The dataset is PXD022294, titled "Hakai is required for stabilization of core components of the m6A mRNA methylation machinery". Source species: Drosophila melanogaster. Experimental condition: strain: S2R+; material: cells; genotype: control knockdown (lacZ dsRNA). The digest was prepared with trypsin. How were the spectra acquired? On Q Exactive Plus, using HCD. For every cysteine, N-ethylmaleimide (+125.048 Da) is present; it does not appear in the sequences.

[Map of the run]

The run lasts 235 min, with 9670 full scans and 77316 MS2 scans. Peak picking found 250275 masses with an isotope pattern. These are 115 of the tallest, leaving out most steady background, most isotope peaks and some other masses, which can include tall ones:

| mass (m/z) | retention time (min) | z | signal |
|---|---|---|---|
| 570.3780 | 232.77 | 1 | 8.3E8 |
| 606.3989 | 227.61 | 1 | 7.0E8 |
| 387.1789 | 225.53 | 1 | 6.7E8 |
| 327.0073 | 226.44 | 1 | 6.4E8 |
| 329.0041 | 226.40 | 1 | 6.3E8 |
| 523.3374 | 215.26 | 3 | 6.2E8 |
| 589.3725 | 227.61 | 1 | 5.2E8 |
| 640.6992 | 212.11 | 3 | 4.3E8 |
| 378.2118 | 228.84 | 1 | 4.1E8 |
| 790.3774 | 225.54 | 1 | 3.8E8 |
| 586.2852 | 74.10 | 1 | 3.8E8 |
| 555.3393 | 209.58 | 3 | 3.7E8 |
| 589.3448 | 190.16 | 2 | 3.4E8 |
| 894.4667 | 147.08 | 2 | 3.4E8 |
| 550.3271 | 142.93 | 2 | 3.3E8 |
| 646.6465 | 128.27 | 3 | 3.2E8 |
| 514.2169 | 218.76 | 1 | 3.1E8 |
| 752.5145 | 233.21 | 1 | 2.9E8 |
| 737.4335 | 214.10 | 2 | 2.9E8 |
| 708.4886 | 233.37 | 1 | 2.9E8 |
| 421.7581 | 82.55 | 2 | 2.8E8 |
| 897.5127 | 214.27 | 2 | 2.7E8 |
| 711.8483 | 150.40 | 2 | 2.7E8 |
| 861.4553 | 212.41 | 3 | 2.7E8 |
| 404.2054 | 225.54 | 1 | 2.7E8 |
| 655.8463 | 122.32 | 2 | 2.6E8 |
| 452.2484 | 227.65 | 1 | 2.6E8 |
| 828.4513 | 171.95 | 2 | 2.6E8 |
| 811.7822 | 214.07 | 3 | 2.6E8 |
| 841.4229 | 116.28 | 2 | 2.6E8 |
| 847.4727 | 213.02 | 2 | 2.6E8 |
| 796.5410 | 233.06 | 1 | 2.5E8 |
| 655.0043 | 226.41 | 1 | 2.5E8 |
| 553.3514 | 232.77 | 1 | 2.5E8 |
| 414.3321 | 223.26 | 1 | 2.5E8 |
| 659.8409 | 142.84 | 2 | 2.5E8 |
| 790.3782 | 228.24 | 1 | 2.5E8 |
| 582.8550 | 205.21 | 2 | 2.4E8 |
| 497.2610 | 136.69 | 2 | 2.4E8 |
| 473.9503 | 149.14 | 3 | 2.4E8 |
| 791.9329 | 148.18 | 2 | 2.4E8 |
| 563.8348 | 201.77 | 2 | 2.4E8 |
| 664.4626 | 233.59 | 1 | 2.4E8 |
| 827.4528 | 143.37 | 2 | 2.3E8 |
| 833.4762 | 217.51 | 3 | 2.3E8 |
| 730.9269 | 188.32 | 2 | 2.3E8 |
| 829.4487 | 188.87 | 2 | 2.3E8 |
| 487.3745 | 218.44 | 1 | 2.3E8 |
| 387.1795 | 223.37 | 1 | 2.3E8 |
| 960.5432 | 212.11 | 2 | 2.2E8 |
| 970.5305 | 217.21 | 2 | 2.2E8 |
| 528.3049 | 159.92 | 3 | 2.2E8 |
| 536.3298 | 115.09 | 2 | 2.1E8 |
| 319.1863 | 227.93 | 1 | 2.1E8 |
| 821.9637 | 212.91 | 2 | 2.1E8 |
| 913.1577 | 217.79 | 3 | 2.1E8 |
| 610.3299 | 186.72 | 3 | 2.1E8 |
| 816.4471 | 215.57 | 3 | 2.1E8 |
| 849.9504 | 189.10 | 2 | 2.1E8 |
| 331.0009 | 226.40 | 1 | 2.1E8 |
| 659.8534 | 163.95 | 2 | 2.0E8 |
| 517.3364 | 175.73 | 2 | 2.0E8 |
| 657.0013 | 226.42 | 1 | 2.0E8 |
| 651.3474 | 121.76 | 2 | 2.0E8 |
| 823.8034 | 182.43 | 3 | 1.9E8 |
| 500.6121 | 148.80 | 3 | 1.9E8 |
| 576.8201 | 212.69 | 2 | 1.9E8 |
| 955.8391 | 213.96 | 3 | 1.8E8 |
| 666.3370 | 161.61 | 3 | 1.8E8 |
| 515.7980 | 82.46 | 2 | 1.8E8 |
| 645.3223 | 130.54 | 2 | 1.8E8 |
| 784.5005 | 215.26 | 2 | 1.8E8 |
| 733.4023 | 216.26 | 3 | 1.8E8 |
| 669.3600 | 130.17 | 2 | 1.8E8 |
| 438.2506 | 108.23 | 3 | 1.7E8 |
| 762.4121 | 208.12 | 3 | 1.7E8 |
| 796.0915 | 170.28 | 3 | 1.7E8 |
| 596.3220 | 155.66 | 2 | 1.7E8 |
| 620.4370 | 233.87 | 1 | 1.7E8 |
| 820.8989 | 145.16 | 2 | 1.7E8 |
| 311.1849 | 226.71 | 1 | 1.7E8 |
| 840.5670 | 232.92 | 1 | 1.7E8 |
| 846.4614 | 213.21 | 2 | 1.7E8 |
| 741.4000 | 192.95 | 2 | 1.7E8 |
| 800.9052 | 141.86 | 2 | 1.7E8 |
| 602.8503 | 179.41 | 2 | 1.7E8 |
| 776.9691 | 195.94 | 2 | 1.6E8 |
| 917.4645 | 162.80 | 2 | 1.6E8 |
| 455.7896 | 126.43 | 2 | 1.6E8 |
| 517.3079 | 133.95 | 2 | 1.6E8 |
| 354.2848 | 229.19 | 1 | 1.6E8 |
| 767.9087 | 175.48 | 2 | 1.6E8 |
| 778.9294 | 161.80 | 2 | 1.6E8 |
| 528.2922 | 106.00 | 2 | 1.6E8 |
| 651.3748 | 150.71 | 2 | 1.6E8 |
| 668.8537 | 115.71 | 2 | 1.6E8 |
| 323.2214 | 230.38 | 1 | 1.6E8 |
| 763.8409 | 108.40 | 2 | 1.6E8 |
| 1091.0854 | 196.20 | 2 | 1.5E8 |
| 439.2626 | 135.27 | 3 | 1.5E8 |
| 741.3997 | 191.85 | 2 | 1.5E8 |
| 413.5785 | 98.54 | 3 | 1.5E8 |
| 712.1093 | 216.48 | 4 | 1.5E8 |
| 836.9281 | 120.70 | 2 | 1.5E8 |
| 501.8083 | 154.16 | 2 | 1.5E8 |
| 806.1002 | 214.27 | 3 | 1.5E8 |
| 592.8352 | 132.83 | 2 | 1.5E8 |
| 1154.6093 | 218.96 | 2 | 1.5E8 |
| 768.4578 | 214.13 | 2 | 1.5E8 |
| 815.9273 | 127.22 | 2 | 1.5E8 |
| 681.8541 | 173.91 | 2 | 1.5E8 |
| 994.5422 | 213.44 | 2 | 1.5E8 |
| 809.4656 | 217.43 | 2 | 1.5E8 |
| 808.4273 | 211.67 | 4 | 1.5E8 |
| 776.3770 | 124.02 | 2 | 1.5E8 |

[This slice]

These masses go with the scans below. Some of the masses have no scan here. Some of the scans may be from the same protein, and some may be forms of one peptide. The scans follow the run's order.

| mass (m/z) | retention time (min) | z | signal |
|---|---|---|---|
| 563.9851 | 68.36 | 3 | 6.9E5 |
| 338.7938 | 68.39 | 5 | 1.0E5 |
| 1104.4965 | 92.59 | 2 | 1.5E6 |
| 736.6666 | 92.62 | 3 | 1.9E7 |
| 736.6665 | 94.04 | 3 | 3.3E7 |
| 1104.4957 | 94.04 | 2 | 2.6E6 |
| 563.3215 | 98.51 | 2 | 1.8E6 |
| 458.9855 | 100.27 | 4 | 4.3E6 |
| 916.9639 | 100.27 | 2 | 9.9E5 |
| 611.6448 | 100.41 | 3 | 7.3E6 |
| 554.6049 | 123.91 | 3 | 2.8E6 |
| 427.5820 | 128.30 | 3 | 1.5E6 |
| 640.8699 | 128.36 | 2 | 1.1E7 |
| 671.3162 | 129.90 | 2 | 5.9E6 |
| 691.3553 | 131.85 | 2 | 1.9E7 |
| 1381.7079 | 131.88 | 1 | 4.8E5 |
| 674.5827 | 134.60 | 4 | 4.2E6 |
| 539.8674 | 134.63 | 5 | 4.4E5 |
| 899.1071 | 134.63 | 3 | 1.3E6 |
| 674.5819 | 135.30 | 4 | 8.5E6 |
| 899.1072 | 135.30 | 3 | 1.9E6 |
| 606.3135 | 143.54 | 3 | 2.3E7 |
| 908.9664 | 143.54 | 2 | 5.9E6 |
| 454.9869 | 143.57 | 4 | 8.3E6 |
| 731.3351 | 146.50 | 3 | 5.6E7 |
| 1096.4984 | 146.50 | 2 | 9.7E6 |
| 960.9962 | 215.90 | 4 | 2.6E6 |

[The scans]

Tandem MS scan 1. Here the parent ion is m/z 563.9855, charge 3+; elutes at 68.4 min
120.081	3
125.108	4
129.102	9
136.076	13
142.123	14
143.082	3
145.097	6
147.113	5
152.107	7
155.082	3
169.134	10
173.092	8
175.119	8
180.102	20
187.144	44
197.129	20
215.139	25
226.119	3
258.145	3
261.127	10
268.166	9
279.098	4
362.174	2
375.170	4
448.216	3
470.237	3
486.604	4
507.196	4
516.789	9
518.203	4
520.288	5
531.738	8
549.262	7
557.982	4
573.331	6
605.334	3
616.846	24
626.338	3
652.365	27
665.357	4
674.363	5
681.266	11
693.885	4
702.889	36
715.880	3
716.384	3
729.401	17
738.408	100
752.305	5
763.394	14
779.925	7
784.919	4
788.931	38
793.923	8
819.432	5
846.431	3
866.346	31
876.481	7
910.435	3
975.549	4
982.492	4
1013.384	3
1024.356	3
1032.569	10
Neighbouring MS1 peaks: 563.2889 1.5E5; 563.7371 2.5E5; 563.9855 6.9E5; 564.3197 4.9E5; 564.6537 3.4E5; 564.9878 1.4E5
Proposed peptide: LTATASLGVIHRGHEK
ID confidence: 99%
Protein: 26S proteasome non-ATPase regulatory subunit 1 (Rpn2, Q9V3P6)
Assignments: 147.113 y1+, 470.237 y4+, 626.338 y5+, 763.394 y6+, 876.481 y7+, 975.549 y8+, 1032.569 y9+, 516.789 y9++, 573.331 y10++, 616.846 y11++, 652.365 y12++, 702.889 y13++, 738.408 y14++, 788.931 y15++, 215.139 b2+, 129.102 y1-H2O+, 258.145 y2-H2O+, 693.885 y13-H2O++, 729.401 y14-H2O++, 779.925 y15-H2O++, 197.129 b2-H2O+, 268.166 b3-H2O+, 187.144 a2+, 557.982 precursor-H2O+++, 145.097 TA-CO internal, 155.082 TA-H2O internal, 173.092 TA internal
Probable co-eluting peptide: LM[+15.9949]NAYCDR, 2+, precursor 563.74. Ions: 175.119 y1+, 261.127 b2+, 375.170 b3+, 518.203 y3+, 681.266 y4+, 752.305 y5+, 866.346 y6+, 1013.384 y7+

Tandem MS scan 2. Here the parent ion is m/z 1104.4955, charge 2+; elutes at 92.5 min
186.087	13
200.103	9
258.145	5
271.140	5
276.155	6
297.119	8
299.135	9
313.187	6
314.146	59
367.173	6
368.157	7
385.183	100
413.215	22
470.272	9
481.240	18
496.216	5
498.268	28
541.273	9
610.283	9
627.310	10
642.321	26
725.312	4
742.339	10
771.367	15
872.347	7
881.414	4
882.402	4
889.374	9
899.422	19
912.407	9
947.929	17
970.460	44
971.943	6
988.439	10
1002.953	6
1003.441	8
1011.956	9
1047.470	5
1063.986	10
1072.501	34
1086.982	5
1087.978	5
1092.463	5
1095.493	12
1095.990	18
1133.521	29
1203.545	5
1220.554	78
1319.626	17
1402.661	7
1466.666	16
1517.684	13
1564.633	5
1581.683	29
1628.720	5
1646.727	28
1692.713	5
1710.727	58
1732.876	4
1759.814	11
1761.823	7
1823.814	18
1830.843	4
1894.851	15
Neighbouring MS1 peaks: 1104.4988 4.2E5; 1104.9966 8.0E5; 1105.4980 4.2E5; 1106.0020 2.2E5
Proposed peptide: NAQAIEDM[+15.9949]VSYAQETQHEK
ID confidence: 99%
Protein: 26S proteasome non-ATPase regulatory subunit 1 (Rpn2, Q9V3P6)
Assignments: 276.155 y2+, 413.215 y3+, 541.273 y4+, 642.321 y5+, 771.367 y6+, 899.422 y7+, 970.460 y8+, 1133.521 y9+, 1220.554 y10+, 1319.626 y11+, 1466.666 y12+, 1581.683 y13+, 1710.727 y14+, 1823.814 y15+, 912.407 y15++, 1894.851 y16+, 947.929 y16++, 1011.956 y17++, 1047.470 y18++, 186.087 b2+, 314.146 b3+, 385.183 b4+, 498.268 b5+, 627.310 b6+, 742.339 b7+, 889.374 b8+, 988.439 b9+, 258.145 y2-H2O+, 881.414 y7-H2O+, 882.402 y7-NH3+, 1402.661 y12-CH4SO+, 1517.684 y13-CH4SO+, 1646.727 y14-CH4SO+, 1692.713 y14-H2O+, 1759.814 y15-CH4SO+, 1830.843 y16-CH4SO+, 1002.953 y17-H2O++, 1003.441 y17-NH3++, 297.119 b3-NH3+, 367.173 b4-H2O+, 368.157 b4-NH3+, 481.240 b5-NH3+, 610.283 b6-NH3+, 725.312 b7-NH3+, 872.347 b8-NH3+, 470.272 a5+, 1072.501 precursor-CH4SO++, 1095.493 precursor-H2O++, 1095.990 precursor-NH3++, 200.103 AQ internal, 271.140 AQA internal, 313.187 QAI internal, 496.216 ETQH internal

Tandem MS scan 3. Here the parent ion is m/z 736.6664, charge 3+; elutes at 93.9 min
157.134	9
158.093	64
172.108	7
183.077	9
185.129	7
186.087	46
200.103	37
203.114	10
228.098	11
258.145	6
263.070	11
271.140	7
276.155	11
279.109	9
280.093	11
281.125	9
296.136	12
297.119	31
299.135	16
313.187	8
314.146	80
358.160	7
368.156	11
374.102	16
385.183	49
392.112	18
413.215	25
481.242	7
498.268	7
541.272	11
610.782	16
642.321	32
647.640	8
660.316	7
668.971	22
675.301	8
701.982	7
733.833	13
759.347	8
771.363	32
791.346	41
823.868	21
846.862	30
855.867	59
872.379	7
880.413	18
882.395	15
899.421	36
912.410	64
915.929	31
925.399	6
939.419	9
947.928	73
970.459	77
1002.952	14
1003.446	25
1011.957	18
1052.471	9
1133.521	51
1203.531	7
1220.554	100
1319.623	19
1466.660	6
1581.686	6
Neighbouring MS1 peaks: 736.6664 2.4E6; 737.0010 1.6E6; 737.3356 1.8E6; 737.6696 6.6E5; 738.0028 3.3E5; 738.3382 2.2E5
The same neutral mass as scan 2, at another charge. Shared peaks include scan 2's y9+, y10+, y11+, y12+, y13+, y15++, y16++ and y17++.
Proposed peptide: NAQAIEDM[+15.9949]VSYAQETQHEK
ID confidence: 99%
Protein: 26S proteasome non-ATPase regulatory subunit 1 (Rpn2, Q9V3P6)
Assignments: 276.155 y2+, 413.215 y3+, 541.272 y4+, 271.140 y4++, 642.321 y5+, 771.363 y6+, 899.421 y7+, 970.459 y8+, 1133.521 y9+, 1220.554 y10+, 610.782 y10++, 1319.623 y11+, 660.316 y11++, 1466.660 y12+, 733.833 y12++, 1581.686 y13+, 791.346 y13++, 855.867 y14++, 912.410 y15++, 947.928 y16++, 1011.957 y17++, 186.087 b2+, 314.146 b3+, 385.183 b4+, 498.268 b5+, 258.145 y2-H2O+, 882.395 y7-NH3+, 1203.531 y10-NH3+, 759.347 y13-CH4SO++, 823.868 y14-CH4SO++, 846.862 y14-H2O++, 880.413 y15-CH4SO++, 915.929 y16-CH4SO++, 939.419 y16-NH3++, 1002.952 y17-H2O++, 1003.446 y17-NH3++, 296.136 b3-H2O+, 297.119 b3-NH3+, 368.156 b4-NH3+, 481.242 b5-NH3+, 158.093 a2+, 157.134 AI-CO internal, 172.108 AQ-CO internal, 185.129 AI internal, 200.103 AQ internal, 263.070 DM[+15.9949] internal, 313.187 QAI internal, 358.160 IED internal, 374.102 EDM[+15.9949]-H2O internal, 392.112 EDM[+15.9949] internal

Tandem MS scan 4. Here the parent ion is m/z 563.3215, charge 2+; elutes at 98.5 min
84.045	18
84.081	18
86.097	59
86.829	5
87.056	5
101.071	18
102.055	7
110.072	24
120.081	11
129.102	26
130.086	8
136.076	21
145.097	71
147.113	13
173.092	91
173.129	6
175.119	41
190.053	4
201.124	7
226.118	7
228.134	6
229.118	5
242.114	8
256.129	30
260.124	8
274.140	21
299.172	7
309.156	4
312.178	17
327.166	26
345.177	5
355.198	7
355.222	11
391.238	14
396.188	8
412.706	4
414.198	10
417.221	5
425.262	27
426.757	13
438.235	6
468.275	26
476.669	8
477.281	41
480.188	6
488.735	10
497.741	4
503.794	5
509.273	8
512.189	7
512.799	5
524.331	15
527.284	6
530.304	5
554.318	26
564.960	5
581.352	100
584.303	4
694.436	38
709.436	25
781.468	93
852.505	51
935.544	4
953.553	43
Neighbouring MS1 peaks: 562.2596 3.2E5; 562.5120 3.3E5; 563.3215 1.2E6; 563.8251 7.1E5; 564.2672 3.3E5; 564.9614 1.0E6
Proposed peptide: TATASLGVIHR
ID confidence: 99%
Protein: 26S proteasome non-ATPase regulatory subunit 1 (Rpn2, Q9V3P6)
Assignments: 175.119 y1+, 312.178 y2+, 425.262 y3+, 524.331 y4+, 581.352 y5+, 694.436 y6+, 781.468 y7+, 391.238 y7++, 852.505 y8+, 426.757 y8++, 953.553 y9+, 477.281 y9++, 512.799 y10++, 173.092 b2+, 274.140 b3+, 345.177 b4+, 935.544 y9-H2O+, 468.275 y9-H2O++, 503.794 y10-H2O++, 256.129 b3-H2O+, 327.166 b4-H2O+, 414.198 b5-H2O+, 527.284 b6-H2O+, 584.303 b7-H2O+, 145.097 a2+, 554.318 precursor-H2O++, 173.129 SL-CO internal, 201.124 SL internal, 242.114 TAS-H2O internal, 260.124 TAS internal, 86.097 immonium L/I, 110.072 immonium H

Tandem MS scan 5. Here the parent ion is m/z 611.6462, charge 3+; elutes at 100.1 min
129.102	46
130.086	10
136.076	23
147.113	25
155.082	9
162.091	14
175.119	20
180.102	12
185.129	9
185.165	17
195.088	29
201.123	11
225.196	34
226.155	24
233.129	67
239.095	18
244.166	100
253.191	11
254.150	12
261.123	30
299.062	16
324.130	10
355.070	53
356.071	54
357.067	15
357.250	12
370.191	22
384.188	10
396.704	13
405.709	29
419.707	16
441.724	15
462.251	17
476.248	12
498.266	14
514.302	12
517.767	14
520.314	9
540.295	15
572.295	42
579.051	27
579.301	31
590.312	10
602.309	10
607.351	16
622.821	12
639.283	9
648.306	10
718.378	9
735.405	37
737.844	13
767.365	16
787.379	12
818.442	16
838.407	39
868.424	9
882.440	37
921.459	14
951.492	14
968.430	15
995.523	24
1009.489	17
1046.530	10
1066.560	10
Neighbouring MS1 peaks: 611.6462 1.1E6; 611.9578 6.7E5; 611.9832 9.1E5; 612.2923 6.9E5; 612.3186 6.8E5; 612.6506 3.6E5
Proposed peptide: GHEKDSLALM[+15.9949]QSYLPK
ID confidence: 99%
Protein: 26S proteasome non-ATPase regulatory subunit 1 (Rpn2, Q9V3P6)
Assignments: 147.113 y1+, 244.166 y2+, 357.250 y3+, 520.314 y4+, 607.351 y5+, 735.405 y6+, 882.440 y7+, 441.724 y7++, 995.523 y8+, 498.266 y8++, 1066.560 y9+, 195.088 b2+, 324.130 b3+, 767.365 b7+, 384.188 b7++, 838.407 b8+, 419.707 b8++, 951.492 b9+, 476.248 b9++, 129.102 y1-H2O+, 130.086 y1-NH3+, 226.155 y2-H2O+, 718.378 y6-NH3+, 818.442 y7-CH4SO+, 648.306 b12-H2O++, 590.312 precursor-CH4SO+++, 136.076 immonium Y

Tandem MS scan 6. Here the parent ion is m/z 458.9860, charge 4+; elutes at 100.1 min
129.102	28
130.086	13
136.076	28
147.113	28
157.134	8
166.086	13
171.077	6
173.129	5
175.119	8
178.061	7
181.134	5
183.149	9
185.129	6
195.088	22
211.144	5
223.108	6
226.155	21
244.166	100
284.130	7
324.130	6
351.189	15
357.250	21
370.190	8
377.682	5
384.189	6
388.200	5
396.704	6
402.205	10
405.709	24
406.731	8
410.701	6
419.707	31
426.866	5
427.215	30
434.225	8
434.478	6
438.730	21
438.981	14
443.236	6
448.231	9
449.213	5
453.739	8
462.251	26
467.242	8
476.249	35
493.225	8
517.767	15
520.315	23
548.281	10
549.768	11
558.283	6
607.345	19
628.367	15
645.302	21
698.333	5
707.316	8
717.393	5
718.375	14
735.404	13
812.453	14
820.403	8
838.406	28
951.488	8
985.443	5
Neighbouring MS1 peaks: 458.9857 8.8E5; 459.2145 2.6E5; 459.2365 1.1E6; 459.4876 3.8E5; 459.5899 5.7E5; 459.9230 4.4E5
Same neutral mass as scan 5, in a different charge state and at about the same time. Recurring here: scan 5's b9+, b9++, y1+, y2+, y3+, y4+, y5+ and y6+.
Proposed peptide: GHEKDSLALM[+15.9949]QSYLPK
ID confidence: 99%
Protein: 26S proteasome non-ATPase regulatory subunit 1 (Rpn2, Q9V3P6)
Assignments: 147.113 y1+, 244.166 y2+, 357.250 y3+, 520.315 y4+, 607.345 y5+, 735.404 y6+, 195.088 b2+, 324.130 b3+, 284.130 b5++, 384.189 b7++, 838.406 b8+, 419.707 b8++, 951.488 b9+, 476.249 b9++, 549.768 b10++, 129.102 y1-H2O+, 130.086 y1-NH3+, 226.155 y2-H2O+, 717.393 y6-H2O+, 718.375 y6-NH3+, 820.403 b8-H2O+, 410.701 b8-H2O++, 467.242 b9-H2O++, 157.134 LA-CO internal, 183.149 LP-CO internal, 185.129 LA internal, 211.144 LP internal, 136.076 immonium Y

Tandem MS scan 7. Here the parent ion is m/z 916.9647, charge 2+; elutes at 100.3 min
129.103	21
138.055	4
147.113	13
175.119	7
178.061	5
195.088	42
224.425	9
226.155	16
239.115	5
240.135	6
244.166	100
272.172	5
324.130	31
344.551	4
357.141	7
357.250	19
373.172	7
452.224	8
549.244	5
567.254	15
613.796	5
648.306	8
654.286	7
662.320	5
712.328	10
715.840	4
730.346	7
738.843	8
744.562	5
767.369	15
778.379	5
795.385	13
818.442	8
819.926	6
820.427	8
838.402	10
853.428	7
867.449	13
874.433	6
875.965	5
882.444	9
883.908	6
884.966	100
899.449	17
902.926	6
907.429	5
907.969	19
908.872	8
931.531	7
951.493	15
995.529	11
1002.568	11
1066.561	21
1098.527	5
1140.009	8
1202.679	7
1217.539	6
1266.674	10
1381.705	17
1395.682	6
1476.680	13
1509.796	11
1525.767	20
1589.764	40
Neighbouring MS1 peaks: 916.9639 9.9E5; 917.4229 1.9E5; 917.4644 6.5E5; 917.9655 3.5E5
Same neutral mass as scan 6, in a different charge state and at about the same time. Shared peaks include scan 6's b2+, b3+, b8+, b9+, y1+, y2+ and y3+.
Proposed peptide: GHEKDSLALM[+15.9949]QSYLPK
ID confidence: 99%
Protein: 26S proteasome non-ATPase regulatory subunit 1 (Rpn2, Q9V3P6)
Assignments: 147.113 y1+, 244.166 y2+, 357.250 y3+, 882.444 y7+, 995.529 y8+, 1066.561 y9+, 1266.674 y11+, 1381.705 y12+, 1509.796 y13+, 819.926 y14++, 195.088 b2+, 324.130 b3+, 452.224 b4+, 567.254 b5+, 654.286 b6+, 767.369 b7+, 838.402 b8+, 951.493 b9+, 1098.527 b10+, 613.796 b11++, 1476.680 b13+, 738.843 b13++, 1589.764 b14+, 795.385 b14++, 129.103 y1-H2O+, 226.155 y2-H2O+, 818.442 y7-CH4SO+, 931.531 y8-CH4SO+, 1002.568 y9-CH4SO+, 1202.679 y11-CH4SO+, 549.244 b5-H2O+, 648.306 b12-H2O++, 1525.767 b14-CH4SO+, 884.966 precursor-CH4SO++, 373.172 EKD internal, 820.427 y14++ iso1

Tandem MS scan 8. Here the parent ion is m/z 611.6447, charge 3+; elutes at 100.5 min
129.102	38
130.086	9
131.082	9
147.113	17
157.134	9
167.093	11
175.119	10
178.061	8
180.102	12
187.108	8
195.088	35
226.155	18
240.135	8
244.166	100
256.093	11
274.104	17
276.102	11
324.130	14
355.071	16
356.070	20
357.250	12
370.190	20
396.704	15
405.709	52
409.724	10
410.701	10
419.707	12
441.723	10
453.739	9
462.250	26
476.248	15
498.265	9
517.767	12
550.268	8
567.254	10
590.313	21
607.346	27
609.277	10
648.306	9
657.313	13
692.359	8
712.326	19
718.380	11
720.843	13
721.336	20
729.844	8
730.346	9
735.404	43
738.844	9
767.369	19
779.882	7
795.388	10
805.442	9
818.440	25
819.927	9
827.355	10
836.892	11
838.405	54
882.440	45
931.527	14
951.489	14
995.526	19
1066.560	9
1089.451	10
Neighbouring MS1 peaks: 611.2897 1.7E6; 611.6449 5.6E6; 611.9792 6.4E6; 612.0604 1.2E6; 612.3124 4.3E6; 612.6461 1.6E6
Same neutral mass as scan 7, in a different charge state and at about the same time. Recurring here: scan 7's b14++, y1+, y2+, y3+, y7+, y8+, y9+ and y14++.
Proposed peptide: GHEKDSLALM[+15.9949]QSYLPK
ID confidence: 99%
Protein: 26S proteasome non-ATPase regulatory subunit 1 (Rpn2, Q9V3P6)
Assignments: 147.113 y1+, 244.166 y2+, 357.250 y3+, 607.346 y5+, 735.404 y6+, 882.440 y7+, 441.723 y7++, 995.526 y8+, 498.265 y8++, 1066.560 y9+, 819.927 y14++, 195.088 b2+, 324.130 b3+, 567.254 b5+, 767.369 b7+, 838.405 b8+, 419.707 b8++, 951.489 b9+, 476.248 b9++, 657.313 b12++, 738.844 b13++, 795.388 b14++, 129.102 y1-H2O+, 130.086 y1-NH3+, 226.155 y2-H2O+, 590.313 y5-NH3+, 718.380 y6-NH3+, 818.440 y7-CH4SO+, 409.724 y7-CH4SO++, 931.527 y8-CH4SO+, 410.701 b8-H2O++, 648.306 b12-H2O++, 729.844 b13-H2O++, 167.093 a2+, 276.102 M[+15.9949]Q internal, 730.346 b13-H2O++ iso1

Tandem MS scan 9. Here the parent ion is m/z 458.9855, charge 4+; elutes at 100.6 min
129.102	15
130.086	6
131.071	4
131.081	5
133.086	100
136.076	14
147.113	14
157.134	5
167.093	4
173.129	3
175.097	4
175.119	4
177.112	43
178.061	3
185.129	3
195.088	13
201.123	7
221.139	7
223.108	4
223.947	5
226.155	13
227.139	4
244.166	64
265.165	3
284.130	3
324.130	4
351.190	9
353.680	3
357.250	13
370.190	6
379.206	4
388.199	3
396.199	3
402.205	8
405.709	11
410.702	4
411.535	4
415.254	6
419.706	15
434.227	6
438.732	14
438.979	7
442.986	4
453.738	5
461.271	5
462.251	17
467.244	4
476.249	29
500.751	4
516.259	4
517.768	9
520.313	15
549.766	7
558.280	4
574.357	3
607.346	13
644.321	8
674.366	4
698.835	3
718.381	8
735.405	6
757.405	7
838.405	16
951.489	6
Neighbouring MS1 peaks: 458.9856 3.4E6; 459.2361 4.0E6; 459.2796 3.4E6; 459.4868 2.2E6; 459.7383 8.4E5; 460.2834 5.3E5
The same neutral mass as scan 8, in a different charge state and at about the same time. Recurring here: that scan's b8++, b9+, b9++, y1+, y2+, y3+, y5+ and y6+.
Proposed peptide: GHEKDSLALM[+15.9949]QSYLPK
ID confidence: 99%
Protein: 26S proteasome non-ATPase regulatory subunit 1 (Rpn2, Q9V3P6)
Assignments: 147.113 y1+, 244.166 y2+, 357.250 y3+, 520.313 y4+, 607.346 y5+, 735.405 y6+, 195.088 b2+, 324.130 b3+, 284.130 b5++, 838.405 b8+, 419.706 b8++, 951.489 b9+, 476.249 b9++, 549.766 b10++, 129.102 y1-H2O+, 130.086 y1-NH3+, 226.155 y2-H2O+, 227.139 y2-NH3+, 718.381 y6-NH3+, 410.702 b8-H2O++, 467.244 b9-H2O++, 167.093 a2+, 442.986 precursor-CH4SO++++, 157.134 LA-CO internal, 173.129 SL-CO internal, 185.129 LA internal, 201.123 SL internal, 136.076 immonium Y

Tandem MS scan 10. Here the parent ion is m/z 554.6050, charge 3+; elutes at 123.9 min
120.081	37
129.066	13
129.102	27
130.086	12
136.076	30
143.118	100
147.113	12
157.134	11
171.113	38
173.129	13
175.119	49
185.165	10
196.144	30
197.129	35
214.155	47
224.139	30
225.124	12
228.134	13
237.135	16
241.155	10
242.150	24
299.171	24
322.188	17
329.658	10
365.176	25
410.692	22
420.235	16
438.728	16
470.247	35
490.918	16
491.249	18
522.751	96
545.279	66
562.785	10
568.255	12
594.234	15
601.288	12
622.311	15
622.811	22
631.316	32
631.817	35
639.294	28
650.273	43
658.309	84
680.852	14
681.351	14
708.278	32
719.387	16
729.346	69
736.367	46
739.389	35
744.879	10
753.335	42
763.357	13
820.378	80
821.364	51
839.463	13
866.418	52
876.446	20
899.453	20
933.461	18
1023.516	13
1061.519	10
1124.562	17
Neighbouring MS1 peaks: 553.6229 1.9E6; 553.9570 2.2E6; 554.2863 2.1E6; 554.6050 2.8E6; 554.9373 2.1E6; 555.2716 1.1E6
Proposed peptide: HGGCLGLGLAGMGTHR
ID confidence: 99%
Protein: 26S proteasome non-ATPase regulatory subunit 1 (Rpn2, Q9V3P6)
Assignments: 175.119 y1+, 470.247 y4+, 601.288 y5+, 658.309 y6+, 329.658 y6++, 729.346 y7+, 365.176 y7++, 899.453 y9+, 650.273 b6+, 763.357 b7+, 820.378 b8+, 410.692 b8++, 933.461 b9+, 1061.519 b11+, 228.134 GLG internal, 242.150 GLA internal
Probable co-eluting peptide: GLQVHTFHGNFFVR, 3+, precursor 553.62. Ions: 171.113 b2+, 299.171 b3+, 739.389 y6+, 876.446 y7+, 1023.516 y8+, 1124.562 y9+

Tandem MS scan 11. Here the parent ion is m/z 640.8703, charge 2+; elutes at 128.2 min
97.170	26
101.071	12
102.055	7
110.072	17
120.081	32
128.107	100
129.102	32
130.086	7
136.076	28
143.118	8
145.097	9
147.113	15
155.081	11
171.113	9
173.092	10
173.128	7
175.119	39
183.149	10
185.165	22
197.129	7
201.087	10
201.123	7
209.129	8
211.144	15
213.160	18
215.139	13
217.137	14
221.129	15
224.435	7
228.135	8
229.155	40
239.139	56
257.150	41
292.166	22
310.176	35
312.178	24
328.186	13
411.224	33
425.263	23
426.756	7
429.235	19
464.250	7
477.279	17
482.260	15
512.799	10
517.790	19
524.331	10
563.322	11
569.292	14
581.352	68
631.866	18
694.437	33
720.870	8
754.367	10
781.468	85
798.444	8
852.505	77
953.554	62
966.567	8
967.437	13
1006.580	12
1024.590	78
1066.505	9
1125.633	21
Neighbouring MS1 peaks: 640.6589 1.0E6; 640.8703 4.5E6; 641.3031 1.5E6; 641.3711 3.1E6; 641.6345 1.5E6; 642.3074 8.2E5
Compared with scan 4, this peptide measures about 155.10 Da heavier. Recurring here: scan 4's y5+, y6+, y7+, y8+, y8++, y9+, y9++ and y10++. Shifted by that mass: scan 4's b2+ to 328.186 (b3+ here), b3+ to 429.235 (b4+ here).
Proposed peptide: [+42.0106]-LTATASLGVIHR
ID confidence: 85%
Protein: 26S proteasome non-ATPase regulatory subunit 1 (Rpn2, Q9V3P6)
Assignments: 175.119 y1+, 312.178 y2+, 425.263 y3+, 524.331 y4+, 581.352 y5+, 694.437 y6+, 781.468 y7+, 852.505 y8+, 426.756 y8++, 953.554 y9+, 477.279 y9++, 1024.590 y10+, 512.799 y10++, 1125.633 y11+, 563.322 y11++, 257.150 b2+, 328.186 b3+, 429.235 b4+, 1006.580 y10-H2O+, 239.139 b2-H2O+, 310.176 b3-H2O+, 411.224 b4-H2O+, 482.260 b5-H2O+, 569.292 b6-H2O+, 128.107 a1+, 229.155 a2+, 631.866 precursor-H2O++, 143.118 LG-CO internal, 145.097 TA-CO internal, 155.081 TA-H2O internal, 171.113 LG internal, 173.092 TA internal, 173.128 SL-CO internal, 185.165 VI-CO internal, 201.123 SL internal, 213.160 VI internal, 110.072 immonium H

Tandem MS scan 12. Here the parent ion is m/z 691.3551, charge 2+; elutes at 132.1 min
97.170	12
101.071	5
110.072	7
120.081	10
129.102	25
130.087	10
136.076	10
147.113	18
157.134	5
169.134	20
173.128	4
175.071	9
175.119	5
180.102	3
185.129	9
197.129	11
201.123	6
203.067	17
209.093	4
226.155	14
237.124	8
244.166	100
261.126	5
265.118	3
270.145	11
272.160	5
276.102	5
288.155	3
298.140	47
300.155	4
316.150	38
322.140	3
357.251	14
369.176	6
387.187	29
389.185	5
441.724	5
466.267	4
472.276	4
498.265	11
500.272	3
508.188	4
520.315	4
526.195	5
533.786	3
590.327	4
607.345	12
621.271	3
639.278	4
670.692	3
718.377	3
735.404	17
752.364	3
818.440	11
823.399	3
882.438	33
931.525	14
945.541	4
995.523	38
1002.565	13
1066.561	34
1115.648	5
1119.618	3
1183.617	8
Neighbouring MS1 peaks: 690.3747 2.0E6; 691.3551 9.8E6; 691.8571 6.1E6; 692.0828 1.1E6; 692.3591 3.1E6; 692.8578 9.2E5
Relative to scan 8, this peptide measures about 451.22 Da lighter. Recurring here: scan 8's y3+, y5+, y6+, y7+, y7++, y8+, y8++ and y9+. Moved by the same mass: that scan's b7+ to 316.150 (b3+ here), b8+ to 387.187 (b4+ here), b9+ to 500.272 (b5+ here).
Proposed peptide: DSLALM[+15.9949]QSYLPK
ID confidence: 99%
Protein: 26S proteasome non-ATPase regulatory subunit 1 (Rpn2, Q9V3P6)
Assignments: 147.113 y1+, 244.166 y2+, 357.251 y3+, 520.315 y4+, 607.345 y5+, 735.404 y6+, 882.438 y7+, 441.724 y7++, 995.523 y8+, 498.265 y8++, 1066.561 y9+, 533.786 y9++, 590.327 y10++, 203.067 b2+, 316.150 b3+, 387.187 b4+, 500.272 b5+, 129.102 y1-H2O+, 130.087 y1-NH3+, 226.155 y2-H2O+, 718.377 y6-NH3+, 818.440 y7-CH4SO+, 931.525 y8-CH4SO+, 466.267 y8-CH4SO++, 1002.565 y9-CH4SO+, 1115.648 y10-CH4SO+, 298.140 b3-H2O+, 369.176 b4-H2O+, 175.071 a2+, 288.155 a3+, 472.276 a5+, 157.134 LA-CO internal, 173.128 SL-CO internal, 185.129 LA internal, 201.123 SL internal, 261.126 LM[+15.9949] internal, 272.160 SLA internal, 276.102 M[+15.9949]Q internal, 389.185 LM[+15.9949]Q internal, 526.195 M[+15.9949]QSY internal, 101.071 immonium Q, 136.076 immonium Y

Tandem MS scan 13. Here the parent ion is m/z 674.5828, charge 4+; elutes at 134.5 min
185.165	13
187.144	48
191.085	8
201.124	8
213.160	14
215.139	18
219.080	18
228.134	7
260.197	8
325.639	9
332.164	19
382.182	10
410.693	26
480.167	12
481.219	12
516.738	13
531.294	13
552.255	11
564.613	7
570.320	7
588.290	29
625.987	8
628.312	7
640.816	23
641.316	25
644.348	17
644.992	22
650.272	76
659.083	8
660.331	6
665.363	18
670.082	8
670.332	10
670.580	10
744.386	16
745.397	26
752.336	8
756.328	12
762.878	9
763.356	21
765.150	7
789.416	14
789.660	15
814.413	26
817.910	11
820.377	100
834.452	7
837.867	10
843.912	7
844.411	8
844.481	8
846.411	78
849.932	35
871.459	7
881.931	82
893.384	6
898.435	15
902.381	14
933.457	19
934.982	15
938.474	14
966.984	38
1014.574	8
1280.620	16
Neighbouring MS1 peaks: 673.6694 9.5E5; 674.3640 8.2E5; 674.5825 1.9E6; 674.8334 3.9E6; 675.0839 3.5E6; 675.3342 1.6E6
Relative to scan 10, the neutral mass is about 1033.51 Da heavier. The peaks in common include that scan's b6+, b7+, b8+, b8++ and b9+. Shifted by that mass, divided by the ion's charge: scan 10's y6++ to 846.411 (y14++ here), y7++ to 881.931 (y15++ here).
Proposed peptide: HGGCLGLGLAGM[+15.9949]GTHRQDLYEQLK
ID confidence: 90%
Protein: 26S proteasome non-ATPase regulatory subunit 1 (Rpn2, Q9V3P6)
Assignments: 260.197 y2+, 744.386 y12++, 817.910 y13++, 846.411 y14++, 564.613 y14+++, 881.931 y15++, 588.290 y15+++, 938.474 y16++, 625.987 y16+++, 966.984 y17++, 644.992 y17+++, 480.167 b4+, 650.272 b6+, 325.639 b6++, 763.356 b7+, 382.182 b7++, 820.377 b8+, 410.693 b8++, 933.457 b9+, 814.413 y14-CH4SO++, 849.932 y15-CH4SO++, 934.982 y17-CH4SO++, 670.082 precursor-H2O++++, 670.332 precursor-NH3++++, 228.134 GLG internal, 670.580 precursor-NH3++++ iso1

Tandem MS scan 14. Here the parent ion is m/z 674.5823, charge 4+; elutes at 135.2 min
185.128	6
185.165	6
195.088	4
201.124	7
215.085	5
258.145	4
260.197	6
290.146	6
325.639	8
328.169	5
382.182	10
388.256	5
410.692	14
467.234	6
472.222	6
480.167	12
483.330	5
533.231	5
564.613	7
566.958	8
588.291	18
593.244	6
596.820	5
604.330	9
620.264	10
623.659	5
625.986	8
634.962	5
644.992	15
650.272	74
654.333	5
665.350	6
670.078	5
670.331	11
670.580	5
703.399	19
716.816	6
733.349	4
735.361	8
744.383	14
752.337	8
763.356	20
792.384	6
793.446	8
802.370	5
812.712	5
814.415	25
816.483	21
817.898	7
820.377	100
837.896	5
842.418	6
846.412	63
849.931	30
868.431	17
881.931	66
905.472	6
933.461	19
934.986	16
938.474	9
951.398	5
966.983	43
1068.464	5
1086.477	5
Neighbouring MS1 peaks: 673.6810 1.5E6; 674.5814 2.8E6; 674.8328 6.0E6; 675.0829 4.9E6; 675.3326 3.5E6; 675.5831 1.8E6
Same precursor as scan 13. Recurring here: scan 13's y14++, y14+++, y15++, y15+++, y16++, y16+++, y17++ and y17+++.
Proposed peptide: HGGCLGLGLAGM[+15.9949]GTHRQDLYEQLK
ID confidence: 99%
Protein: 26S proteasome non-ATPase regulatory subunit 1 (Rpn2, Q9V3P6)
Assignments: 260.197 y2+, 388.256 y3+, 793.446 y6+, 596.820 y9++, 665.350 y10++, 744.383 y12++, 817.898 y13++, 846.412 y14++, 564.613 y14+++, 881.931 y15++, 588.291 y15+++, 938.474 y16++, 625.986 y16+++, 966.983 y17++, 644.992 y17+++, 195.088 b2+, 480.167 b4+, 650.272 b6+, 325.639 b6++, 763.356 b7+, 382.182 b7++, 820.377 b8+, 410.692 b8++, 933.461 b9+, 467.234 b9++, 634.962 b18+++, 812.712 b22+++, 814.415 y14-CH4SO++, 837.896 y14-NH3++, 849.931 y15-CH4SO++, 934.986 y17-CH4SO++, 802.370 b8-H2O+, 735.361 a7+, 792.384 a8+, 905.472 a9+, 670.078 precursor-H2O++++, 670.331 precursor-NH3++++, 185.128 LA internal, 670.580 precursor-NH3++++ iso1

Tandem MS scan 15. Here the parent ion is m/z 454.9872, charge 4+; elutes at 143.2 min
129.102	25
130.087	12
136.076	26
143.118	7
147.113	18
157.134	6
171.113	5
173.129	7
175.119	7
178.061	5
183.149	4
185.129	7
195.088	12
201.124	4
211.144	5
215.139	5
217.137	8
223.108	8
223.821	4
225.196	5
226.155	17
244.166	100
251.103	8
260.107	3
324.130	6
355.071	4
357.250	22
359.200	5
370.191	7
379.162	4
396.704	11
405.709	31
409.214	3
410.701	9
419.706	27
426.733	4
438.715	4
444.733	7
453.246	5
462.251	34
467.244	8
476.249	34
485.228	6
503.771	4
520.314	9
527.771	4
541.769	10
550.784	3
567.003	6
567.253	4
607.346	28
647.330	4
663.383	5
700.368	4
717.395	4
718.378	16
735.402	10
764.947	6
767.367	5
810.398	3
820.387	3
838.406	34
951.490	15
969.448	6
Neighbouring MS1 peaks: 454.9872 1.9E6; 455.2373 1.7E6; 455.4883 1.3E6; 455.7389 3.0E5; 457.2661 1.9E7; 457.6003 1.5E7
Compared with scan 8, the neutral mass is about 15.99 Da lighter. The peaks in common include that scan's b8++, b9+, b9++, y1+, y2+, y3+, y5+ and y6+.
Proposed peptide: GHEKDSLALMQSYLPK
ID confidence: 99%
Protein: 26S proteasome non-ATPase regulatory subunit 1 (Rpn2, Q9V3P6)
Assignments: 147.113 y1+, 244.166 y2+, 357.250 y3+, 520.314 y4+, 607.346 y5+, 735.402 y6+, 195.088 b2+, 324.130 b3+, 567.253 b5+, 767.367 b7+, 838.406 b8+, 419.706 b8++, 951.490 b9+, 476.249 b9++, 541.769 b10++, 129.102 y1-H2O+, 130.087 y1-NH3+, 226.155 y2-H2O+, 717.395 y6-H2O+, 718.378 y6-NH3+, 359.200 y6-H2O++, 410.701 b8-H2O++, 467.244 b9-H2O++, 157.134 LA-CO internal, 173.129 SL-CO internal, 183.149 LP-CO internal, 185.129 LA internal, 201.124 SL internal, 211.144 LP internal, 223.108 SY-CO internal, 251.103 SY internal, 260.107 MQ internal, 379.162 QSY internal, 136.076 immonium Y

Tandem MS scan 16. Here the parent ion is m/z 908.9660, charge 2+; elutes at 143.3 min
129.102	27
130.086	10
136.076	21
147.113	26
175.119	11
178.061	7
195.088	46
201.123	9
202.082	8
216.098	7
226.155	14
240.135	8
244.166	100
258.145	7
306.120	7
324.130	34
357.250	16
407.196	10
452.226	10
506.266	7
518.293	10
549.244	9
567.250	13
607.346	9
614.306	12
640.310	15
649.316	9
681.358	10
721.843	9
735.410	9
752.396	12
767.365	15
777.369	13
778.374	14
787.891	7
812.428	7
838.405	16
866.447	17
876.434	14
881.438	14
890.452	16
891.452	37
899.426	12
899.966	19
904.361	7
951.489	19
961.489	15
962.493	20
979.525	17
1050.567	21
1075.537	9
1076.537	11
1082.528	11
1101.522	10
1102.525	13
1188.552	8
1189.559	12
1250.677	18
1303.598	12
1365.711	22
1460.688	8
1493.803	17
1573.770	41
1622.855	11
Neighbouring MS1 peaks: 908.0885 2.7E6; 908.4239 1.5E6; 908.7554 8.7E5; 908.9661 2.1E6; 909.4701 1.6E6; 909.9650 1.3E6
The same neutral mass as scan 15, at another charge and at about the same time. Shared peaks include that scan's b7+, b8+, b9+, y1+, y2+, y3+, y5+ and y6+.
Proposed peptide: GHEKDSLALMQSYLPK
ID confidence: 99%
Protein: 26S proteasome non-ATPase regulatory subunit 1 (Rpn2, Q9V3P6)
Assignments: 147.113 y1+, 244.166 y2+, 357.250 y3+, 607.346 y5+, 735.410 y6+, 866.447 y7+, 979.525 y8+, 1050.567 y9+, 1250.677 y11+, 1365.711 y12+, 1493.803 y13+, 1622.855 y14+, 195.088 b2+, 324.130 b3+, 452.226 b4+, 567.250 b5+, 767.365 b7+, 838.405 b8+, 951.489 b9+, 1082.528 b10+, 649.316 b12++, 1460.688 b13+, 1573.770 b14+, 129.102 y1-H2O+, 130.086 y1-NH3+, 226.155 y2-H2O+, 306.120 b3-H2O+, 549.244 b5-H2O+, 640.310 b12-H2O++, 721.843 b13-H2O++, 899.966 precursor-H2O++, 201.123 SL internal, 216.098 QS internal, 240.135 EK-H2O internal, 258.145 EK internal, 136.076 immonium Y

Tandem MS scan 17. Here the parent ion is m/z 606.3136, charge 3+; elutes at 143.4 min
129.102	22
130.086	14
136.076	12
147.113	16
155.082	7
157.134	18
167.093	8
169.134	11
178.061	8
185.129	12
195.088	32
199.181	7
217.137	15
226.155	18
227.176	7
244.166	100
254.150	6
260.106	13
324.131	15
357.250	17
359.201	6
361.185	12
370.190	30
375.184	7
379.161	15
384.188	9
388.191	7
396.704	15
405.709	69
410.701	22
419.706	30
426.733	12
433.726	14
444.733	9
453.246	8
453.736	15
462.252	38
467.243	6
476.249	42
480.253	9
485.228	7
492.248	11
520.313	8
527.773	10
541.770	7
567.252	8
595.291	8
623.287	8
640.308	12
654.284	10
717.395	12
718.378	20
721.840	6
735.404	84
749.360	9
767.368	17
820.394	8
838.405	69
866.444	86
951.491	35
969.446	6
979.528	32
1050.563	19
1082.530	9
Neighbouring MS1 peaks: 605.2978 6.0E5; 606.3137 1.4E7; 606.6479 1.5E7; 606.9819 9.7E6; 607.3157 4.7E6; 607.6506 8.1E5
The same neutral mass as scan 15, at another charge and at about the same time. The peaks in common include scan 15's b9+, b9++, b10++, y1+, y2+, y3+, y4+ and y6+.
Proposed peptide: GHEKDSLALMQSYLPK
ID confidence: 99%
Protein: 26S proteasome non-ATPase regulatory subunit 1 (Rpn2, Q9V3P6)
Assignments: 147.113 y1+, 244.166 y2+, 357.250 y3+, 520.313 y4+, 735.404 y6+, 866.444 y7+, 433.726 y7++, 979.528 y8+, 1050.563 y9+, 195.088 b2+, 324.131 b3+, 567.252 b5+, 654.284 b6+, 767.368 b7+, 384.188 b7++, 838.405 b8+, 419.706 b8++, 951.491 b9+, 476.249 b9++, 1082.530 b10+, 541.770 b10++, 129.102 y1-H2O+, 130.086 y1-NH3+, 226.155 y2-H2O+, 717.395 y6-H2O+, 718.378 y6-NH3+, 359.201 y6-H2O++, 749.360 b7-H2O+, 375.184 b7-H2O++, 820.394 b8-H2O+, 410.701 b8-H2O++, 467.243 b9-H2O++, 640.308 b12-H2O++, 721.840 b13-H2O++, 167.093 a2+, 157.134 LA-CO internal, 185.129 LA internal, 260.106 MQ internal, 379.161 QSY internal, 492.248 QSYL internal, 136.076 immonium Y

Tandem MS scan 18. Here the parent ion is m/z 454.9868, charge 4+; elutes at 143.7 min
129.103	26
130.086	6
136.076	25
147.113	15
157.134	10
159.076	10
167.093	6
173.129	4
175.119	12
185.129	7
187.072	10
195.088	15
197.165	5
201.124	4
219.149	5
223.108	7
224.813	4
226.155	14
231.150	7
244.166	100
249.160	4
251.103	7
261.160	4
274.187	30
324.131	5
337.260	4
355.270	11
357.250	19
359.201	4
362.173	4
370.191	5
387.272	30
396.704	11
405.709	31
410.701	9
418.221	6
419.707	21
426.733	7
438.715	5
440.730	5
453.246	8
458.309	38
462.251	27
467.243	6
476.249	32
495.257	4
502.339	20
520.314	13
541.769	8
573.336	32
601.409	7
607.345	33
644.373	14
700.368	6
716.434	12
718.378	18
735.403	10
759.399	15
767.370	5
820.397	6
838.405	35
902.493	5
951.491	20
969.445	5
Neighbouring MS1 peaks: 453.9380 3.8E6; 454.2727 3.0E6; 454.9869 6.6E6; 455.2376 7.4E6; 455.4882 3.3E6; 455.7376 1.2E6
The same neutral mass as scan 16, at another charge and at about the same time. The peaks in common include that scan's b7+, b8+, b9+, y1+, y2+, y3+, y5+ and y6+.
Proposed peptide: GHEKDSLALMQSYLPK
ID confidence: 99%
Protein: 26S proteasome non-ATPase regulatory subunit 1 (Rpn2, Q9V3P6)
Assignments: 147.113 y1+, 244.166 y2+, 357.250 y3+, 520.314 y4+, 607.345 y5+, 735.403 y6+, 440.730 y15++++, 195.088 b2+, 324.131 b3+, 767.370 b7+, 838.405 b8+, 419.707 b8++, 951.491 b9+, 476.249 b9++, 541.769 b10++, 129.103 y1-H2O+, 130.086 y1-NH3+, 226.155 y2-H2O+, 718.378 y6-NH3+, 359.201 y6-H2O++, 820.397 b8-H2O+, 410.701 b8-H2O++, 467.243 b9-H2O++, 167.093 a2+, 157.134 LA-CO internal, 173.129 SL-CO internal, 185.129 LA internal, 201.124 SL internal, 223.108 SY-CO internal, 251.103 SY internal, 136.076 immonium Y
Probable co-eluting peptide: KIIFVDADAIVR, 3+, precursor 453.94. Ions: 175.119 y1+, 274.187 y2+, 355.270 b3+, 387.272 y3+, 458.309 y4+, 502.339 b4+, 573.336 y5+, 601.409 b5+, 644.373 y6+, 716.434 b6+, 759.399 y7+

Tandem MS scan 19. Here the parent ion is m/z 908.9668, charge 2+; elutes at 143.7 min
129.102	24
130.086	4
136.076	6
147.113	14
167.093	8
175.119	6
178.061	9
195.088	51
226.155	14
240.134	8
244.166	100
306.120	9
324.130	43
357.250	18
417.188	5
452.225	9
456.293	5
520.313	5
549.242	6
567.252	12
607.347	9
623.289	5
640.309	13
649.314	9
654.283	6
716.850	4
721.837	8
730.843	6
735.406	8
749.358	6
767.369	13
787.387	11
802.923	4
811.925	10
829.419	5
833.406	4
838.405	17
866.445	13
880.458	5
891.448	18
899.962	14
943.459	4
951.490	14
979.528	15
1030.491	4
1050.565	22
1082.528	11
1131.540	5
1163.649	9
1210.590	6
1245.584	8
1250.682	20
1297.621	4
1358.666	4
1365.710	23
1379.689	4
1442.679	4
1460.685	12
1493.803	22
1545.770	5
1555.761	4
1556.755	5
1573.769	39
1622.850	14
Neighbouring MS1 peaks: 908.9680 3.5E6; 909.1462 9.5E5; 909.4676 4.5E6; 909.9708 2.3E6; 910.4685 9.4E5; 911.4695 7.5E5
The same neutral mass as scan 17, at another charge and at about the same time. Recurring here: that scan's y1+, y2+, y3+, y4+, y6+, y7+, y8+ and y9+.
Proposed peptide: GHEKDSLALMQSYLPK
ID confidence: 99%
Protein: 26S proteasome non-ATPase regulatory subunit 1 (Rpn2, Q9V3P6)
Assignments: 147.113 y1+, 244.166 y2+, 357.250 y3+, 520.313 y4+, 607.347 y5+, 735.406 y6+, 866.445 y7+, 979.528 y8+, 1050.565 y9+, 1163.649 y10+, 1250.682 y11+, 1365.710 y12+, 1493.803 y13+, 1622.850 y14+, 811.925 y14++, 880.458 y15++, 195.088 b2+, 324.130 b3+, 452.225 b4+, 567.252 b5+, 654.283 b6+, 767.369 b7+, 838.405 b8+, 951.490 b9+, 1082.528 b10+, 1210.590 b11+, 1297.621 b12+, 649.314 b12++, 1460.685 b13+, 730.843 b13++, 1573.769 b14+, 787.387 b14++, 129.102 y1-H2O+, 130.086 y1-NH3+, 226.155 y2-H2O+, 802.923 y14-H2O++, 306.120 b3-H2O+, 549.242 b5-H2O+, 749.358 b7-H2O+, 640.309 b12-H2O++, 1442.679 b13-H2O+, 721.837 b13-H2O++, 1555.761 b14-H2O+, 1556.755 b14-NH3+, 167.093 a2+, 1545.770 a14+, 899.962 precursor-H2O++, 136.076 immonium Y

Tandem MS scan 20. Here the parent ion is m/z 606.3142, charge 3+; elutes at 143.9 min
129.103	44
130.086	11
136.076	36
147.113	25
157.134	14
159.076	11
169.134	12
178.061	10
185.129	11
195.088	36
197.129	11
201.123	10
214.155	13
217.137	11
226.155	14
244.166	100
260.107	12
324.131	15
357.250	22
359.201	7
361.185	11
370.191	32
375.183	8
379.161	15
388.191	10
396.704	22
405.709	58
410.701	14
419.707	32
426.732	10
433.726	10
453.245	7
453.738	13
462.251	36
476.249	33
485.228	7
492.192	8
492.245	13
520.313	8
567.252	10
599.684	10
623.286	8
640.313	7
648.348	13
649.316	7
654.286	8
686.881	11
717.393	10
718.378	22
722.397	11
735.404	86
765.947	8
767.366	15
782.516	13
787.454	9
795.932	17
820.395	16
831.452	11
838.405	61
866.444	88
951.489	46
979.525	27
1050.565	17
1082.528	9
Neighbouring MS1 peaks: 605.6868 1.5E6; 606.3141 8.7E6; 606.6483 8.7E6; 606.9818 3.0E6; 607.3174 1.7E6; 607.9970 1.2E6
Same neutral mass as scan 15, at another charge. Recurring here: that scan's b8++, b9+, b9++, y1+, y2+, y3+, y4+ and y6+.
Proposed peptide: GHEKDSLALMQSYLPK
ID confidence: 99%
Protein: 26S proteasome non-ATPase regulatory subunit 1 (Rpn2, Q9V3P6)
Assignments: 147.113 y1+, 244.166 y2+, 357.250 y3+, 520.313 y4+, 735.404 y6+, 866.444 y7+, 433.726 y7++, 979.525 y8+, 1050.565 y9+, 195.088 b2+, 324.131 b3+, 567.252 b5+, 654.286 b6+, 767.366 b7+, 838.405 b8+, 419.707 b8++, 951.489 b9+, 476.249 b9++, 1082.528 b10+, 649.316 b12++, 129.103 y1-H2O+, 130.086 y1-NH3+, 226.155 y2-H2O+, 717.393 y6-H2O+, 718.378 y6-NH3+, 359.201 y6-H2O++, 375.183 b7-H2O++, 820.395 b8-H2O+, 410.701 b8-H2O++, 640.313 b12-H2O++, 157.134 LA-CO internal, 185.129 LA internal, 201.123 SL internal, 260.107 MQ internal, 379.161 QSY internal, 492.245 QSYL internal, 136.076 immonium Y

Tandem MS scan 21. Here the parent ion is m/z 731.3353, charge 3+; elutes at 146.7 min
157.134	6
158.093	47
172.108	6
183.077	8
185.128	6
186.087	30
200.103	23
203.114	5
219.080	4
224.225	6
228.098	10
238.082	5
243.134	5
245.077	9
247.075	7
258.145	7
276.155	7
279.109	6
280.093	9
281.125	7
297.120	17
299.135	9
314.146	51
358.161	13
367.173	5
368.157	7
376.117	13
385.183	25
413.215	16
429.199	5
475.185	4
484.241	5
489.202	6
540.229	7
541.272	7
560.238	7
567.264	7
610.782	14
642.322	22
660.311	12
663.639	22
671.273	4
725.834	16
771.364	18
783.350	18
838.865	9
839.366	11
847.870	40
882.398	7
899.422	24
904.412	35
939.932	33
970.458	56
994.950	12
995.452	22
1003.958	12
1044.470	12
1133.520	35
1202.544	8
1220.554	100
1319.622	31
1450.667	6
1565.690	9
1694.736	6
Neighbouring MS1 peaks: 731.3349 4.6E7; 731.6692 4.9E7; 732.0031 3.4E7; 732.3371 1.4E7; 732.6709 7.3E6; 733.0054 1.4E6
Against scan 2, this peptide measures about 15.99 Da lighter. Recurring here: that scan's y4+, y5+, y6+, y7+, y8+, y9+, y10+ and y11+. Shifted by that mass, divided by the ion's charge: scan 2's y12+ to 1450.667, y13+ to 1565.690, y14+ to 1694.736, y15++ to 904.412, y16++ to 939.932.
Proposed peptide: NAQAIEDMVSYAQETQHEK
ID confidence: 99%
Protein: 26S proteasome non-ATPase regulatory subunit 1 (Rpn2, Q9V3P6)
Assignments: 276.155 y2+, 413.215 y3+, 541.272 y4+, 642.322 y5+, 771.364 y6+, 899.422 y7+, 970.458 y8+, 1133.520 y9+, 567.264 y9++, 1220.554 y10+, 610.782 y10++, 1319.622 y11+, 660.311 y11++, 1450.667 y12+, 725.834 y12++, 1565.690 y13+, 783.350 y13++, 1694.736 y14+, 847.870 y14++, 904.412 y15++, 939.932 y16++, 1003.958 y17++, 186.087 b2+, 314.146 b3+, 385.183 b4+, 258.145 y2-H2O+, 882.398 y7-NH3+, 1202.544 y10-H2O+, 838.865 y14-H2O++, 994.950 y17-H2O++, 995.452 y17-NH3++, 297.120 b3-NH3+, 367.173 b4-H2O+, 368.157 b4-NH3+, 158.093 a2+, 157.134 AI-CO internal, 172.108 AQ-CO internal, 185.128 AI internal, 200.103 AQ internal, 219.080 DM-CO internal, 243.134 IE internal, 245.077 ED internal, 247.075 DM internal, 358.161 IED internal, 376.117 EDM internal, 429.199 AIED internal, 475.185 EDMV internal, 489.202 IEDM internal, 839.366 y14-H2O++ iso1

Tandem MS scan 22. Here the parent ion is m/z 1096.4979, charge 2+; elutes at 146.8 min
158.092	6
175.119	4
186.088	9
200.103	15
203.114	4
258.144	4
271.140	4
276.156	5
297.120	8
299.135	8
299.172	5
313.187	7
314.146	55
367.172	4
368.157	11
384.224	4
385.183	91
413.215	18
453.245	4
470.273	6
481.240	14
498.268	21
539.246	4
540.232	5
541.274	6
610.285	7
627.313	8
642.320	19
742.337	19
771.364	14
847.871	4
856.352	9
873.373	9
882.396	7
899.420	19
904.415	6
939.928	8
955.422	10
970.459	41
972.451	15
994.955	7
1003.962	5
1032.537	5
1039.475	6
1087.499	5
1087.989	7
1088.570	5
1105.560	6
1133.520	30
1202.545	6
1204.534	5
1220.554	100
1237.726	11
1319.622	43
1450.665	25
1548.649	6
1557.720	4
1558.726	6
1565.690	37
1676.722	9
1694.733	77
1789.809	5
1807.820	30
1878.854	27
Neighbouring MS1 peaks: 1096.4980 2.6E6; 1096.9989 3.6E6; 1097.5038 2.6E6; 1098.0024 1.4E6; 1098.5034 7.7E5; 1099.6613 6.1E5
The same neutral mass as scan 21, in a different charge state and at about the same time. The peaks in common include that scan's y11+, y12+, y13+, y14+, y14++, y15++, y16++ and y17++.
Proposed peptide: NAQAIEDMVSYAQETQHEK
ID confidence: 99%
Protein: 26S proteasome non-ATPase regulatory subunit 1 (Rpn2, Q9V3P6)
Assignments: 276.156 y2+, 413.215 y3+, 541.274 y4+, 642.320 y5+, 771.364 y6+, 899.420 y7+, 970.459 y8+, 1133.520 y9+, 1220.554 y10+, 1319.622 y11+, 1450.665 y12+, 1565.690 y13+, 1694.733 y14+, 847.871 y14++, 1807.820 y15+, 904.415 y15++, 1878.854 y16+, 939.928 y16++, 1003.962 y17++, 1039.475 y18++, 186.088 b2+, 314.146 b3+, 385.183 b4+, 498.268 b5+, 627.313 b6+, 742.337 b7+, 873.373 b8+, 972.451 b9+, 258.144 y2-H2O+, 882.396 y7-NH3+, 1202.545 y10-H2O+, 1676.722 y14-H2O+, 1789.809 y15-H2O+, 994.955 y17-H2O++, 297.120 b3-NH3+, 367.172 b4-H2O+, 368.157 b4-NH3+, 481.240 b5-NH3+, 610.285 b6-NH3+, 856.352 b8-NH3+, 955.422 b9-NH3+, 1204.534 b11-H2O+, 158.092 a2+, 470.273 a5+, 1087.499 precursor-H2O++, 1087.989 precursor-NH3++, 200.103 AQ internal, 271.140 AQA internal, 313.187 QAI internal, 384.224 AQAI internal

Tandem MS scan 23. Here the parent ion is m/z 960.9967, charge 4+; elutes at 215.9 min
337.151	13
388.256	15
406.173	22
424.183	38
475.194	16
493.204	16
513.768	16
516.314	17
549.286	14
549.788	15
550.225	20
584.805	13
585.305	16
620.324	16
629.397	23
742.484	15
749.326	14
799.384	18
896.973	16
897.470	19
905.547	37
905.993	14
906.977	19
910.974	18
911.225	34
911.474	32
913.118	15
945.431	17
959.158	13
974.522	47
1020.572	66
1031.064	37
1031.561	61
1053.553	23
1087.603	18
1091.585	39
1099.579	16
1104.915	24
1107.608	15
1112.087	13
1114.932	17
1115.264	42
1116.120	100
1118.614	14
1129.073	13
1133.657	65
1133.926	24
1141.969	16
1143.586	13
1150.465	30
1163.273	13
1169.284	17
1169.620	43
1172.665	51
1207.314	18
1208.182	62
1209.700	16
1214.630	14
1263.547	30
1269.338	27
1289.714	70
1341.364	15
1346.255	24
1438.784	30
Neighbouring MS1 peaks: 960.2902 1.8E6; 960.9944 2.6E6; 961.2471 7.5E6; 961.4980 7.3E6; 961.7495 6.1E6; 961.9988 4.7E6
Proposed peptide: EAGPSSGYSEGGALYALGLIHANHGANIIDYLLQQLK
ID confidence: 99%
Protein: 26S proteasome non-ATPase regulatory subunit 1 (Rpn2, Q9V3P6)
Assignments: 388.256 y3+, 516.314 y4+, 629.397 y5+, 742.484 y6+, 905.547 y7+, 1020.572 y8+, 1133.657 y9+, 905.993 y16++, 974.522 y17++, 1031.064 y18++, 1087.603 y19++, 1116.120 y20++, 1172.665 y21++, 1208.182 y22++, 1289.714 y23++, 1346.255 y24++, 1438.784 y27++, 1031.561 y29+++, 1104.915 y31+++, 1133.926 y32+++, 910.974 y35++++, 1150.465 b13+, 1263.547 b14+, 1107.608 y20-NH3++, 337.151 b4-H2O+, 424.183 b5-H2O+, 911.225 y35++++ iso1, 911.474 y35++++ iso2

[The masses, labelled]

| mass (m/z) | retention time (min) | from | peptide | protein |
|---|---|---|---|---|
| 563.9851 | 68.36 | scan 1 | LTATASLGVIHRGHEK | Rpn2 |
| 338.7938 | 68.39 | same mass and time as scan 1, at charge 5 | LTATASLGVIHRGHEK | Rpn2 |
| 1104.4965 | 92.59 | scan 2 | NAQAIEDM[+15.9949]VSYAQETQHEK | Rpn2 |
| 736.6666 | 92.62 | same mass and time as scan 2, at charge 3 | NAQAIEDM[+15.9949]VSYAQETQHEK | Rpn2 |
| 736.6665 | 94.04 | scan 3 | NAQAIEDM[+15.9949]VSYAQETQHEK | Rpn2 |
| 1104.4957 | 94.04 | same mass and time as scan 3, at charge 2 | NAQAIEDM[+15.9949]VSYAQETQHEK | Rpn2 |
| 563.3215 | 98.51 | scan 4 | TATASLGVIHR | Rpn2 |
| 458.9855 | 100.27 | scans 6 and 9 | GHEKDSLALM[+15.9949]QSYLPK | Rpn2 |
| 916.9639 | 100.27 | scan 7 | GHEKDSLALM[+15.9949]QSYLPK | Rpn2 |
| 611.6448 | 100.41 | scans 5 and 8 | GHEKDSLALM[+15.9949]QSYLPK | Rpn2 |
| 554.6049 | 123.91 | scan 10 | HGGCLGLGLAGMGTHR | Rpn2 |
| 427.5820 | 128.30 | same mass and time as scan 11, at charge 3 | [+42.0106]-LTATASLGVIHR | Rpn2 |
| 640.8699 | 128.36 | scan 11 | [+42.0106]-LTATASLGVIHR | Rpn2 |
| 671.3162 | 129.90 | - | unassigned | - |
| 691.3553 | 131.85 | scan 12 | DSLALM[+15.9949]QSYLPK | Rpn2 |
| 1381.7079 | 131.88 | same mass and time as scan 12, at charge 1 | DSLALM[+15.9949]QSYLPK | Rpn2 |
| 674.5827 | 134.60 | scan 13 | HGGCLGLGLAGM[+15.9949]GTHRQDLYEQLK | Rpn2 |
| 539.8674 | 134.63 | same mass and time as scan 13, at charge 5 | HGGCLGLGLAGM[+15.9949]GTHRQDLYEQLK | Rpn2 |
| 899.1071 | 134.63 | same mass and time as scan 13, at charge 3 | HGGCLGLGLAGM[+15.9949]GTHRQDLYEQLK | Rpn2 |
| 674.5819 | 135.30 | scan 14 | HGGCLGLGLAGM[+15.9949]GTHRQDLYEQLK | Rpn2 |
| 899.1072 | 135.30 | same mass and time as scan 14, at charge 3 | HGGCLGLGLAGM[+15.9949]GTHRQDLYEQLK | Rpn2 |
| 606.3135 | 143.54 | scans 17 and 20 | GHEKDSLALMQSYLPK | Rpn2 |
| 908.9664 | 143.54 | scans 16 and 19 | GHEKDSLALMQSYLPK | Rpn2 |
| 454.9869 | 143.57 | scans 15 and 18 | GHEKDSLALMQSYLPK | Rpn2 |
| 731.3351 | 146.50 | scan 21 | NAQAIEDMVSYAQETQHEK | Rpn2 |
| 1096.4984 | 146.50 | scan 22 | NAQAIEDMVSYAQETQHEK | Rpn2 |
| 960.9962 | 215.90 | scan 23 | EAGPSSGYSEGGALYALGLIHANHGANIIDYLLQQLK | Rpn2 |

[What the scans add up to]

- Scans 1, 2, 3, 4, 5, 6, 7, 8, 9, 10, 11, 12, 13, 14, 15, 16, 17, 18, 19, 20, 21, 22 and 23: 9 peptides of 26S proteasome non-ATPase regulatory subunit 1 (Rpn2, Q9V3P6). These scans cover residues 417-481, 490-513 and 540-558 of its 1020 residues.